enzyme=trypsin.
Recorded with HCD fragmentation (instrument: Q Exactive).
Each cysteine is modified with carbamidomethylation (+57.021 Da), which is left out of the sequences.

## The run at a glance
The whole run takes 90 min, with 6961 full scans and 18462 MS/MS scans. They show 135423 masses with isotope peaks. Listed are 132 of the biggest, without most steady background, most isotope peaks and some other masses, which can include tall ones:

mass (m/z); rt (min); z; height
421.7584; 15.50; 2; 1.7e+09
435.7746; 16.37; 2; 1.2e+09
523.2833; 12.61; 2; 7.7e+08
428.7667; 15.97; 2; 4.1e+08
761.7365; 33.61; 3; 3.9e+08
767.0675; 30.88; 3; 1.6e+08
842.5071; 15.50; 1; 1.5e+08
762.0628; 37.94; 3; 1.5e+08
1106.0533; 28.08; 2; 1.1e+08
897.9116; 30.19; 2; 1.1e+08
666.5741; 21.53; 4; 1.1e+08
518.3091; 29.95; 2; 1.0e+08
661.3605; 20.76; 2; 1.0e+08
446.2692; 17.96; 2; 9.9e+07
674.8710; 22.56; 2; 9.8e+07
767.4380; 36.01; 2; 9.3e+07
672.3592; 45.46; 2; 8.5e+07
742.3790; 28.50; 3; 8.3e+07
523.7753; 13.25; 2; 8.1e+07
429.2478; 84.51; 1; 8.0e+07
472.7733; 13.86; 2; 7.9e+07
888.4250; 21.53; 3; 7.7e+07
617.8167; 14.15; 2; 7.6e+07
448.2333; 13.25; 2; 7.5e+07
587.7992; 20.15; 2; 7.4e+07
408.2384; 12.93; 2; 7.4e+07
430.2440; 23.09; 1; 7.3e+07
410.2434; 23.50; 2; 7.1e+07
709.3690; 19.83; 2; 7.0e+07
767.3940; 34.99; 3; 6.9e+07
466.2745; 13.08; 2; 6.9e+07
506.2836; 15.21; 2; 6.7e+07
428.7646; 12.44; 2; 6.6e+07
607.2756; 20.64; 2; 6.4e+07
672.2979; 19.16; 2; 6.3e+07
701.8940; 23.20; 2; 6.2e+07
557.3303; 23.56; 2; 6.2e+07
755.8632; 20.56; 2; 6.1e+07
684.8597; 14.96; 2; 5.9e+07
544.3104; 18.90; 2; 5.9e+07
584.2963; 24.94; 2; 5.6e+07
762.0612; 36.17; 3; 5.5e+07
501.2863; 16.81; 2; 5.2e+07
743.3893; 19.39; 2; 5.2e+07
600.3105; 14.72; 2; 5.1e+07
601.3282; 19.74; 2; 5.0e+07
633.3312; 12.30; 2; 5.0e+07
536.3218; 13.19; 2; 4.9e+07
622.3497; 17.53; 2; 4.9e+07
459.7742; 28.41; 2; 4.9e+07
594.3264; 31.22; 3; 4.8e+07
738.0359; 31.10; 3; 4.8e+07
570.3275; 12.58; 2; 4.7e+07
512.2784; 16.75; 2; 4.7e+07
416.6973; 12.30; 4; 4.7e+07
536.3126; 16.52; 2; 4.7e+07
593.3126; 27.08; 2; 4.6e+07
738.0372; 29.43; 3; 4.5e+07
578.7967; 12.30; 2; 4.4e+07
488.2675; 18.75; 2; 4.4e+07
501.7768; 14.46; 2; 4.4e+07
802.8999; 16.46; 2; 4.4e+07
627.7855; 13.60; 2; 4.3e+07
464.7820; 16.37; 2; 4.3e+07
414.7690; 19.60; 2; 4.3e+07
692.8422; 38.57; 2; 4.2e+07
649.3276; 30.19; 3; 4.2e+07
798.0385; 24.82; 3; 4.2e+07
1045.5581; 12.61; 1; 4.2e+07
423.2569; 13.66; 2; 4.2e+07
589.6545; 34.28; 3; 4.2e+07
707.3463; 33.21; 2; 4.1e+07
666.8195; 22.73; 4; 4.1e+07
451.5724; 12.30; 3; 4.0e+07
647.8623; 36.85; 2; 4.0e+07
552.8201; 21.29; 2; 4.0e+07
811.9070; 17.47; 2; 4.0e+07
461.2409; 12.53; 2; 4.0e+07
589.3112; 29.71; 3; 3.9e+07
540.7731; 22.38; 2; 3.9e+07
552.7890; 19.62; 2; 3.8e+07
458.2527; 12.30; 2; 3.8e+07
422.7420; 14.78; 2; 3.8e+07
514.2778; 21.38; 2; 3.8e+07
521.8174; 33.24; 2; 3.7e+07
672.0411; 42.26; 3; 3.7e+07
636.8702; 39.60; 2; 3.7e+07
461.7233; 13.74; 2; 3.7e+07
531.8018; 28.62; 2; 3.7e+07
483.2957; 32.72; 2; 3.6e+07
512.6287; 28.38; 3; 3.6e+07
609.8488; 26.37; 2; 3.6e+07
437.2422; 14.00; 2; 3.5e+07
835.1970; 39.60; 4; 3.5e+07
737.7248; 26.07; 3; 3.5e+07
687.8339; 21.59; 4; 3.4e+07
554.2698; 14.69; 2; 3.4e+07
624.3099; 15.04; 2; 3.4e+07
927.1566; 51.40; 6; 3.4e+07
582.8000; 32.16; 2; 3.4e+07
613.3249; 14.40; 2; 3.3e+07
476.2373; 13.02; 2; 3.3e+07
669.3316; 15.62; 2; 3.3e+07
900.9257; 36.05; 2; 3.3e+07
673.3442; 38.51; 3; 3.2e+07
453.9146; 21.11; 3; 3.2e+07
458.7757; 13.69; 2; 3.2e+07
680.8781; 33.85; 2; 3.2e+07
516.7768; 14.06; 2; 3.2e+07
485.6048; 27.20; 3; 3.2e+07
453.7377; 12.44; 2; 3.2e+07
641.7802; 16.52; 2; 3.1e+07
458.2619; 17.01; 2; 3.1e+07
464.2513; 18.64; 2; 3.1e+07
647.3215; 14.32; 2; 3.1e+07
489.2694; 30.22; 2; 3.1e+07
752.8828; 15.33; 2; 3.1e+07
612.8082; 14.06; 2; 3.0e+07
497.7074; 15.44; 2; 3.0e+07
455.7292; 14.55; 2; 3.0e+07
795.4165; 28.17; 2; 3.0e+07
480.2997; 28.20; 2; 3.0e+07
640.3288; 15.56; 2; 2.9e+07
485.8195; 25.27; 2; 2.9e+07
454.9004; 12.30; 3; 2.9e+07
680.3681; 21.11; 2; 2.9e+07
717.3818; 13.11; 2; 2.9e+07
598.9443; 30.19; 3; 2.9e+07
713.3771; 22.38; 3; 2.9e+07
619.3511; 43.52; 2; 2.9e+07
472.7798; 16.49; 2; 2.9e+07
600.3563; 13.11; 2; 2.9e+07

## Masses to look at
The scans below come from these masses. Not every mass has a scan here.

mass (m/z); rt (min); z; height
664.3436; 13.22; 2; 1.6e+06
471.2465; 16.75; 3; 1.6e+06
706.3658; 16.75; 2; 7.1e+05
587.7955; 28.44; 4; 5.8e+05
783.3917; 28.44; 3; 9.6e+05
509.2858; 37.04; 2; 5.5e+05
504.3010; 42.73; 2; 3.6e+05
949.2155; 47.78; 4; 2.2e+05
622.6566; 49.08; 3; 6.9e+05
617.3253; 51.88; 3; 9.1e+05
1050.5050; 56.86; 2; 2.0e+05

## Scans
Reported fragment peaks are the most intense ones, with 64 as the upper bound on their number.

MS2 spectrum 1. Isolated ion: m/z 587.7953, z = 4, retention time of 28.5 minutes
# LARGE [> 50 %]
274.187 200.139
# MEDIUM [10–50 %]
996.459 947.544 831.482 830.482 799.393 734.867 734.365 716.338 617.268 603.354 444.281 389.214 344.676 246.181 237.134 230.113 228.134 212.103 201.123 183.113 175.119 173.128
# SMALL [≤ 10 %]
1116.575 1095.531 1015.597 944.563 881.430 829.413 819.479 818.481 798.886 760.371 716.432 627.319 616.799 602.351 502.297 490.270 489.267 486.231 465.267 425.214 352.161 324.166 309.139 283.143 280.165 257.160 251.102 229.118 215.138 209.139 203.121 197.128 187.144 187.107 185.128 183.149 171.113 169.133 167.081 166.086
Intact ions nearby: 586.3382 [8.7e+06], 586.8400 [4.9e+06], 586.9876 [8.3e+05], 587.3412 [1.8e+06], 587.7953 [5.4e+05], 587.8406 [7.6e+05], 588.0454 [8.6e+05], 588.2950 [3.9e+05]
Labelled peaks:
* 274.19 = y2
* 617.27 = b5
* 716.34 = b6
* 175.12 = y1
* 389.21 = y3
* 183.11 = SL-H2O internal
* 237.13 = VH internal
* 734.87 = b13(2+) 13C
* 996.46 = y8
* 799.39 = b14(2+) 13C
* 734.37 = b13(2+)
* 173.13 = SL-CO internal
* 201.12 = SL internal
* 616.80 = y10(2+)
* 1095.53 = y9
* 197.13 = LT-H2O internal
* 760.37 = y13(2+)
* 798.89 = b14(2+)
* 502.30 = y4
* 209.14 = VH-CO internal
* 425.21 = TSVH internal
* 203.12 = a2
* 215.14 = LT internal
* 309.14 = b5(2+)
* 486.23 = VRDD internal
* 881.43 = y7
* 187.14 = LT-CO internal
* 627.32 = b11(2+)
* 1116.58 = b10
* 187.11 = SV internal
* 324.17 = SVH internal
* 229.12 = LD internal
* 251.10 = YS internal
* 352.16 = HVD internal
* 257.16 = y2-NH3
Match: MVRDDVLTSVHVDEYSLDVR, near certain, 99%

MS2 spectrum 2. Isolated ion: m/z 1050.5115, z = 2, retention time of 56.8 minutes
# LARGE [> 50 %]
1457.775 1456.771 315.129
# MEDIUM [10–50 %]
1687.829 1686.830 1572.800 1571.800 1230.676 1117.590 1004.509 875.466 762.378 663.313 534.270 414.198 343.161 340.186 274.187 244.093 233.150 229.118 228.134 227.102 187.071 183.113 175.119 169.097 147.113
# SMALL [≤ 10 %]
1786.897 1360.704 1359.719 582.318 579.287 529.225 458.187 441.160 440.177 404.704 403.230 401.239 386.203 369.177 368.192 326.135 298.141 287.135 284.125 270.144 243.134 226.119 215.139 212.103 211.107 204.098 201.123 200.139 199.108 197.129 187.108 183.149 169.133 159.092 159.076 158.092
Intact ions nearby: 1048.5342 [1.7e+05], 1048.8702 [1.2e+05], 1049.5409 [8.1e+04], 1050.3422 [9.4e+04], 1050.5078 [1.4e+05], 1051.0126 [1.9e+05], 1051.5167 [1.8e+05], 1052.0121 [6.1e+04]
Labelled peaks:
* 1457.78 = y12 13C
* 1456.77 = y12
* 315.13 = b3
* 1687.83 = y14 13C
* 1004.51 = y8
* 1117.59 = y9
* 175.12 = y1
* 187.07 = b2
* 414.20 = b4
* 1686.83 = y14
* 1230.68 = y10
* 1572.80 = y13 13C
* 340.19 = PEL internal
* 1571.80 = y13
* 343.16 = DQV internal
* 386.20 = a4
* 287.14 = a3
* 1359.72 = y11
* 159.08 = a2
* 458.19 = DQVD internal
* 158.09 = y1-NH3
* 529.23 = b5
Match: ADQVDDPELIDLVEMEIR, near certain, 99%

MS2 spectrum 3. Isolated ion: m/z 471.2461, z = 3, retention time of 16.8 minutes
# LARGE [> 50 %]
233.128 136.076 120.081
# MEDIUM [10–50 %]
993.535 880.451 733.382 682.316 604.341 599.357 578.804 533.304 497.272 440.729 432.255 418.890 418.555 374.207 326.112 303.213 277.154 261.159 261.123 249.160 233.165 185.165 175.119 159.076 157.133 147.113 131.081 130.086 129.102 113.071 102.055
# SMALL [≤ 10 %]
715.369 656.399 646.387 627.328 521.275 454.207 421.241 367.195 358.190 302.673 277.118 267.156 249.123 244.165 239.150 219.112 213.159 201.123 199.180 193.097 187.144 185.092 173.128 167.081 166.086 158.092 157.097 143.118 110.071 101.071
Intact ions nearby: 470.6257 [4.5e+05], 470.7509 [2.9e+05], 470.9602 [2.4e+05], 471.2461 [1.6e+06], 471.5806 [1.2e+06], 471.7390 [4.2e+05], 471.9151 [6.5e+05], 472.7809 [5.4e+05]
Labelled peaks:
* 120.08 = F immonium
* 136.08 = Y immonium
* 233.13 = PY-CO internal
* 175.12 = y1
* 261.12 = PY internal
* 233.17 = LF-CO internal
* 249.16 = YL-CO internal
* 131.08 = a2
* 880.45 = y7
* 604.34 = y5
* 159.08 = b2
* 733.38 = y6
* 303.21 = y2
* 533.30 = y4
* 497.27 = y8(2+)
* 440.73 = y7(2+)
* 374.21 = PYL internal
* 993.54 = y8
* 277.15 = YL internal
* 578.80 = y9(2+)
* 102.06 = E immonium
* 261.16 = LF internal
* 418.56 = y10(3+)
* 432.26 = y3
* 185.09 = SP internal
* 157.10 = SP-CO internal
* 249.12 = FE-CO internal
* 277.12 = FE internal
* 302.67 = y5(2+)
* 358.19 = y6-H2O(2+)
* 267.16 = y4(2+)
* 715.37 = y6-H2O
* 158.09 = y1-NH3
* 367.20 = y6(2+)
* 627.33 = y10(2+)
* 521.28 = PYLF internal
* 167.08 = SP-H2O internal
Match: ASPYLFEATEKR, near certain, 99%

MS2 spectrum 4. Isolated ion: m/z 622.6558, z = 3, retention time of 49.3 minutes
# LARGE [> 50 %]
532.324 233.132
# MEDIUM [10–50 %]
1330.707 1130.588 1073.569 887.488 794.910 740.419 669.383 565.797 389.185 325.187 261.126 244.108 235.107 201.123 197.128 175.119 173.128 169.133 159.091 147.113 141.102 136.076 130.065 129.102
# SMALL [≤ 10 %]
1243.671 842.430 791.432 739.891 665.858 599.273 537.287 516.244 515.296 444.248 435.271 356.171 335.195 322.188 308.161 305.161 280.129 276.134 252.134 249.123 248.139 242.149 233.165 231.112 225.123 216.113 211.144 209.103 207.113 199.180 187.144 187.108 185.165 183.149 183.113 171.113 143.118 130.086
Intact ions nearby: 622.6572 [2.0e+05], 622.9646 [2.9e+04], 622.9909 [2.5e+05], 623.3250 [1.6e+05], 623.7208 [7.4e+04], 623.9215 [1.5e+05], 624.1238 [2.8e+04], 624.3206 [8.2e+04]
Labelled peaks:
* 532.32 = y4
* 233.13 = a2
* 887.49 = y7
* 740.42 = y6
* 1130.59 = y9
* 159.09 = W immonium
* 669.38 = y5
* 175.12 = y1
* 389.19 = b3
* 197.13 = b2-CH4SO
* 173.13 = SL-CO internal
* 261.13 = b2
* 325.19 = b3-CH4SO
* 565.80 = y9(2+)
* 201.12 = SL internal
* 1330.71 = y11
* 235.11 = FS internal
* 244.11 = GW internal
* 1073.57 = y8
* 794.91 = y13-NH3(2+)
* 322.19 = y2
* 248.14 = QF-CO internal
* 665.86 = y11(2+)
* 515.30 = y4-NH3
* 1243.67 = y10
* 143.12 = LG-CO internal
* 356.17 = FAH internal
* 207.11 = FS-CO internal
* 242.15 = LQ internal
* 171.11 = LG internal
* 211.14 = PI internal
* 537.29 = y8(2+)
* 444.25 = y7(2+)
* 276.13 = QF internal
* 335.20 = y5(2+)
* 183.15 = PI-CO internal
* 216.11 = GW-CO internal
* 305.16 = y2-NH3
* 209.10 = AH internal
* 435.27 = y3
* 183.11 = SL-H2O internal
Match: M[Oxidation]LQFSLGWFAHPIFR, near certain, 99%

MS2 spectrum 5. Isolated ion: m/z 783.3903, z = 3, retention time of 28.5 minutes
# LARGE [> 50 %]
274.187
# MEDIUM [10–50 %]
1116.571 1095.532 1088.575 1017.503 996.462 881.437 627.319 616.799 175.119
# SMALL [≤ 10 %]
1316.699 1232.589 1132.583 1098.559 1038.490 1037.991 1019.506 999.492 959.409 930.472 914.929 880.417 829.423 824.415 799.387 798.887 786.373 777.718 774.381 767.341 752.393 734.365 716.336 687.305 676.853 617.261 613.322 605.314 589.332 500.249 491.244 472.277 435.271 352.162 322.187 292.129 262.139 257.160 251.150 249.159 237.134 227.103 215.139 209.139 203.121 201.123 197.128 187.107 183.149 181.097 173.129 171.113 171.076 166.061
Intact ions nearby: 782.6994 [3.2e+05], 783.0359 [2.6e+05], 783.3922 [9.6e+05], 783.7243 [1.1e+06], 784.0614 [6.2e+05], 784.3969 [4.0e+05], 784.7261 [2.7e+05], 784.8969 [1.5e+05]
Same neutral mass as scan 1, at another charge and at about the same time. Recurring here: that scan's b13(2+), b14(2+), y1, y2, y7, y8, y9 and y10(2+).
Labelled peaks:
* 274.19 = y2
* 996.46 = y8
* 1116.57 = b10
* 1095.53 = y9
* 175.12 = y1
* 627.32 = b11(2+)
* 1088.58 = a10
* 1017.50 = b9
* 616.80 = y10(2+)
* 881.44 = y7
* 734.37 = b13(2+)
* 999.49 = b9-H2O
* 209.14 = VH-CO internal
* 237.13 = VH internal
* 1038.49 = b18(2+) 13C
* 1232.59 = y10
* 799.39 = b14(2+) 13C
* 676.85 = b12(2+)
* 829.42 = b7
* 752.39 = y6
* 798.89 = b14(2+)
* 716.34 = b6
* 1037.99 = b18(2+)
* 257.16 = y2-NH3
* 201.12 = SL internal
* 500.25 = b9-H2O(2+)
* 589.33 = y5
* 197.13 = LT-H2O internal
* 203.12 = a2
* 352.16 = HVD internal
* 215.14 = LT internal
* 930.47 = b8
* 914.93 = b16-H2O(2+)
* 1098.56 = b10-H2O
* 187.11 = SV internal
* 173.13 = SL-CO internal
* 777.72 = precursor-NH3(3+)
* 880.42 = b15(2+)
Match: MVRDDVLTSVHVDEYSLDVR, near certain, 99%

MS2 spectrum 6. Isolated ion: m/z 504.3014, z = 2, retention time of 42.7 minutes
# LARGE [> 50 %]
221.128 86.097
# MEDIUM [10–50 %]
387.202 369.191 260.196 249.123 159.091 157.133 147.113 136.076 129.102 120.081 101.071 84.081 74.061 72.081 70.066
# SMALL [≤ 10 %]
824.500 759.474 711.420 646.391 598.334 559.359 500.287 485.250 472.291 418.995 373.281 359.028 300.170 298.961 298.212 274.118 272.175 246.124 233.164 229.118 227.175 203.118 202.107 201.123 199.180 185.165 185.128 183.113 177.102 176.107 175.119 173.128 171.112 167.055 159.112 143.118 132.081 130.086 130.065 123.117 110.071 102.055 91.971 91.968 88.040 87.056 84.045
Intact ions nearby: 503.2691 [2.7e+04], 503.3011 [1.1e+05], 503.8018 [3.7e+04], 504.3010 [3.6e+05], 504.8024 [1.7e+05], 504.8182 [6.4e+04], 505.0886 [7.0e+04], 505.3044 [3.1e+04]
Labelled peaks:
* 221.13 = a2
* 86.10 = L/I immonium
* 120.08 = F immonium
* 249.12 = b2
* 147.11 = y1
* 159.09 = W immonium
* 387.20 = ISW internal
* 260.20 = y2
* 74.06 = a1
* 369.19 = ISW-H2O internal
* 129.10 = y1-H2O
* 84.08 = K-NH3 immonium
* 274.12 = SW internal
* 759.47 = y6
* 646.39 = y5
* 199.18 = IL-CO internal
* 130.09 = y1-NH3
* 201.12 = IS internal
* 227.18 = IL internal
* 500.29 = ISWI internal
* 373.28 = y3
* 173.13 = IS-CO internal
* 272.18 = WI-CO internal
* 559.36 = y4
* 183.11 = IS-H2O internal
* 246.12 = SW-CO internal
* 300.17 = WI internal
Match: TFISWILK, near certain, 99%

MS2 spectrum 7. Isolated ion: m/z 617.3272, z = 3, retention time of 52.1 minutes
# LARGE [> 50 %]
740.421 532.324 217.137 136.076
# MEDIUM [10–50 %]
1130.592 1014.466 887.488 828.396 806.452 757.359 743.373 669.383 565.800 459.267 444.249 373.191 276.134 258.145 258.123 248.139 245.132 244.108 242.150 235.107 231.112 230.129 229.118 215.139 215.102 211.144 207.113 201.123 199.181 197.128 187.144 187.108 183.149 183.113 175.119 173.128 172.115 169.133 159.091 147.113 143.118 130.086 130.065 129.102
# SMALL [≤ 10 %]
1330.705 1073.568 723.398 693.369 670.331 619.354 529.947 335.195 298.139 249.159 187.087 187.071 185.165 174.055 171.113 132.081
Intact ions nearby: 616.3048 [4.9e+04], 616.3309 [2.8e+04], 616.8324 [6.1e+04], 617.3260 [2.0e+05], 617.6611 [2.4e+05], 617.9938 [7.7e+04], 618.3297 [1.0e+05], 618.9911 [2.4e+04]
Relative to scan 4, the neutral mass is about 15.99 Da lighter. Recurring here: that scan's y5(2+), y6, y7, y7(2+), y8, y9, y9(2+) and y11. Shifted by that mass: that scan's b3 to 373.19.
Labelled peaks:
* 217.14 = a2
* 532.32 = y4
* 740.42 = y6
* 175.12 = y1
* 887.49 = y7
* 201.12 = SL internal
* 159.09 = W immonium
* 669.38 = y5
* 173.13 = SL-CO internal
* 1130.59 = y9
* 245.13 = b2
* 244.11 = GW internal
* 242.15 = LQ internal
* 565.80 = y9(2+)
* 211.14 = PI internal
* 373.19 = b3
* 248.14 = QF-CO internal
* 207.11 = FS-CO internal
* 143.12 = LG-CO internal
* 183.11 = SL-H2O internal
* 258.15 = SLG internal
* 276.13 = QF internal
* 235.11 = FS internal
* 444.25 = y7(2+)
* 183.15 = PI-CO internal
* 1073.57 = y8
* 723.40 = y6-NH3
* 1330.71 = y11
* 335.20 = y5(2+)
* 171.11 = LG internal
Match: MLQFSLGWFAHPIFR, near certain, 99%

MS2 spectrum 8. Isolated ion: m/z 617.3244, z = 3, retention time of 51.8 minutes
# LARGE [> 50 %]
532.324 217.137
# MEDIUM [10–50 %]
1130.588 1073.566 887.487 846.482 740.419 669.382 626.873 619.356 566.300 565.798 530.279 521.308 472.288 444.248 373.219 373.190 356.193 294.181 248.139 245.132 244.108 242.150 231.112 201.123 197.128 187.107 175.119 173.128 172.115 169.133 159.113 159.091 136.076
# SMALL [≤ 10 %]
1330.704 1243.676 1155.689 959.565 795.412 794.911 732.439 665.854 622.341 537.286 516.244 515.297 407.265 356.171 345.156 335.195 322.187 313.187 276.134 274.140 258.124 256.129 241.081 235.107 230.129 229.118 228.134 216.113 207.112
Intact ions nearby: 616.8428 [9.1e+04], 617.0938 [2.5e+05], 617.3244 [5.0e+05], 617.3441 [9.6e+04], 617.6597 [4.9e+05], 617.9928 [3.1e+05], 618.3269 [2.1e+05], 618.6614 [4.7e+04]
The same precursor as scan 7 and at about the same time. Shared peaks include scan 7's y5(2+), y6, y7, y7(2+), y8, y9, y9(2+) and y11.
Labelled peaks:
* 217.14 = a2
* 532.32 = y4
* 887.49 = y7
* 740.42 = y6
* 669.38 = y5
* 1130.59 = y9
* 175.12 = y1
* 173.13 = SL-CO internal
* 159.09 = W immonium
* 566.30 = y9(2+) 13C
* 565.80 = y9(2+)
* 245.13 = b2
* 201.12 = SL internal
* 242.15 = LQ internal
* 373.19 = b3
* 244.11 = GW internal
* 248.14 = QF-CO internal
* 1073.57 = y8
* 444.25 = y7(2+)
* 665.85 = y11(2+)
* 622.34 = y10(2+)
* 235.11 = FS internal
* 276.13 = QF internal
* 1330.70 = y11
* 216.11 = GW-CO internal
* 515.30 = y4-NH3
* 1243.68 = y10
* 335.20 = y5(2+)
* 795.41 = y13-NH3(2+) 13C
* 322.19 = y2
* 207.11 = FS-CO internal
* 356.17 = FAH internal
* 794.91 = y13-NH3(2+)
* 537.29 = y8(2+)
Match: MLQFSLGWFAHPIFR, near certain, 99%

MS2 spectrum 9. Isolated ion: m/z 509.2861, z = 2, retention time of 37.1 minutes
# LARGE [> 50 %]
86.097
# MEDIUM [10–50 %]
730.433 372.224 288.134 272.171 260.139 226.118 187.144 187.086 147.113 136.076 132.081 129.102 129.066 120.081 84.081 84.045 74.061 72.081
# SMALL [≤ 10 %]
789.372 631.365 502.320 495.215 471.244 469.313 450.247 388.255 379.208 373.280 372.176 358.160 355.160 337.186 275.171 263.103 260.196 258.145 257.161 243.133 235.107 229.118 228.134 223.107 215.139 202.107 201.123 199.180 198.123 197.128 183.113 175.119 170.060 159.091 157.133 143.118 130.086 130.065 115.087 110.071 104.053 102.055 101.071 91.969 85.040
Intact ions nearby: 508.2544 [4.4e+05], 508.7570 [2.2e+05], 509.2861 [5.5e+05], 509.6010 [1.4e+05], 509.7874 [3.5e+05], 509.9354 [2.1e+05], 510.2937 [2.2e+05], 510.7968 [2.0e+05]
Labelled peaks:
* 86.10 = L/I immonium
* 260.14 = a2
* 72.08 = V immonium
* 84.08 = K-NH3 immonium
* 129.10 = y1-H2O
* 74.06 = a1
* 147.11 = y1
* 288.13 = b2
* 730.43 = y6
* 84.05 = E-H2O immonium
* 130.09 = y1-NH3
* 358.16 = VEE internal
* 102.06 = E immonium
* 159.09 = W immonium
* 260.20 = y2
* 471.24 = VEEL internal
* 631.37 = y5
* 373.28 = y3
* 372.18 = EEL internal
* 502.32 = y4
* 450.25 = y7-NH3(2+)
Match: TWVEELLK, near certain, 99%

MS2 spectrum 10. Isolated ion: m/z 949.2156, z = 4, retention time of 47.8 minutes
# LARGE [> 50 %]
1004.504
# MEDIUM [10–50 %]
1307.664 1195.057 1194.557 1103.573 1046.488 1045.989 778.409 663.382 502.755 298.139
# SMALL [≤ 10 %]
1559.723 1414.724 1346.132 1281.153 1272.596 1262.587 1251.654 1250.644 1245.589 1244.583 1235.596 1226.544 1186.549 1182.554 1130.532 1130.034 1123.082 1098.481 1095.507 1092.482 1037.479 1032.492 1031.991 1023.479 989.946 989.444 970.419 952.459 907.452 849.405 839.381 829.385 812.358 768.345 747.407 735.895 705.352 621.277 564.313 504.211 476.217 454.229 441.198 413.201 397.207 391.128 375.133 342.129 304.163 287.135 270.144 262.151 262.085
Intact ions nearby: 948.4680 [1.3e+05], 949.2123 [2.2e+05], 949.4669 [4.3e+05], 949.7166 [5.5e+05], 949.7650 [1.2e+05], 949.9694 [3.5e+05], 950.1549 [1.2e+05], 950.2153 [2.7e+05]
Labelled peaks:
* 1004.50 = y8
* 1046.49 = b20(2+) 13C
* 502.76 = y8(2+)
* 1045.99 = b20(2+)
* 298.14 = PAE internal
* 1195.06 = b23(2+) 13C
* 663.38 = y5
* 778.41 = y6
* 1194.56 = b23(2+)
* 1103.57 = y9
* 1307.66 = y11
* 1130.53 = b22(2+) 13C
* 1272.60 = b25(2+)
* 342.13 = PED internal
* 989.95 = b19(2+) 13C
* 1037.48 = b20-NH3(2+)
* 989.44 = b19(2+)
* 829.39 = b8
* 564.31 = y4
* 454.23 = y7(2+)
* 907.45 = y7
* 304.16 = y2
* 812.36 = b8-NH3
* 441.20 = VPED internal
* 1130.03 = b22(2+)
* 1251.65 = y10 13C
* 397.21 = PAEV internal
* 1250.64 = y10
* 287.14 = y2-NH3
* 1346.13 = b26(2+)
Match: GMNDALNIPHSINHYGADGLPAEVGFVPEDVFLER, very likely, 90%

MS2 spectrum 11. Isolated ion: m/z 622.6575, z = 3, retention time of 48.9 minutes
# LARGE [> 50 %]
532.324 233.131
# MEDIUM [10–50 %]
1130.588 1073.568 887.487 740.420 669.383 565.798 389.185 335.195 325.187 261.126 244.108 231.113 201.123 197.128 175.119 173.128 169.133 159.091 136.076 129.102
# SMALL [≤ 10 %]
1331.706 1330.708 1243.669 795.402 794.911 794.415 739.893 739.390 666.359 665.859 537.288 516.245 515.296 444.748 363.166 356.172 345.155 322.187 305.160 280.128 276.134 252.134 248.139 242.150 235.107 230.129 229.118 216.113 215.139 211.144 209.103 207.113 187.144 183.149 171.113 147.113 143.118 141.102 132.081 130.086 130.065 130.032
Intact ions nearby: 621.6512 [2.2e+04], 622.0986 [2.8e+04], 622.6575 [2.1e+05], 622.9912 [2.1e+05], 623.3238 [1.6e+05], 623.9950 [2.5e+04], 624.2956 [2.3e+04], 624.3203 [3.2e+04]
The same precursor as scan 4 and at about the same time. Recurring here: scan 4's y7, y8, y8(2+), y9, y9(2+), y10, y11 and y11(2+).
Labelled peaks:
* 532.32 = y4
* 233.13 = a2
* 887.49 = y7
* 669.38 = y5
* 740.42 = y6
* 159.09 = W immonium
* 1130.59 = y9
* 175.12 = y1
* 173.13 = SL-CO internal
* 389.19 = b3
* 565.80 = y9(2+)
* 261.13 = b2
* 201.12 = SL internal
* 325.19 = b3-CH4SO
* 197.13 = b2-CH4SO
* 244.11 = GW internal
* 335.20 = y5(2+)
* 1073.57 = y8
* 143.12 = LG-CO internal
* 794.91 = y13-NH3(2+)
* 276.13 = QF internal
* 1331.71 = y11 13C
* 666.36 = y11(2+) 13C
* 235.11 = FS internal
* 216.11 = GW-CO internal
* 248.14 = QF-CO internal
* 242.15 = LQ internal
* 515.30 = y4-NH3
* 305.16 = y2-NH3
* 665.86 = y11(2+)
* 537.29 = y8(2+)
* 183.15 = PI-CO internal
* 171.11 = LG internal
* 322.19 = y2
* 794.42 = y13-H2O(2+)
* 739.89 = y12(2+) 13C
* 739.39 = y12(2+)
* 207.11 = FS-CO internal
* 211.14 = PI internal
* 363.17 = QFS internal
* 356.17 = FAH internal
* 1243.67 = y10
* 345.16 = QFS-H2O internal
* 209.10 = AH internal
* 1330.71 = y11
Match: M[Oxidation]LQFSLGWFAHPIFR, near certain, 99%

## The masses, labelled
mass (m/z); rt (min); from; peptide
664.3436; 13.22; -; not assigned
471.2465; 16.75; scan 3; ASPYLFEATEKR
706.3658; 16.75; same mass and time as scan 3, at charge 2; ASPYLFEATEKR
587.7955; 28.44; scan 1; MVRDDVLTSVHVDEYSLDVR
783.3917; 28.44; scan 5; MVRDDVLTSVHVDEYSLDVR
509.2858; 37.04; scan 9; TWVEELLK
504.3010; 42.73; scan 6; TFISWILK
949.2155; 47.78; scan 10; GMNDALNIPHSINHYGADGLPAEVGFVPEDVFLER
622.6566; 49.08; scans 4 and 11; M[Oxidation]LQFSLGWFAHPIFR
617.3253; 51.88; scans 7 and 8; MLQFSLGWFAHPIFR
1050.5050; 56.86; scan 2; ADQVDDPELIDLVEMEIR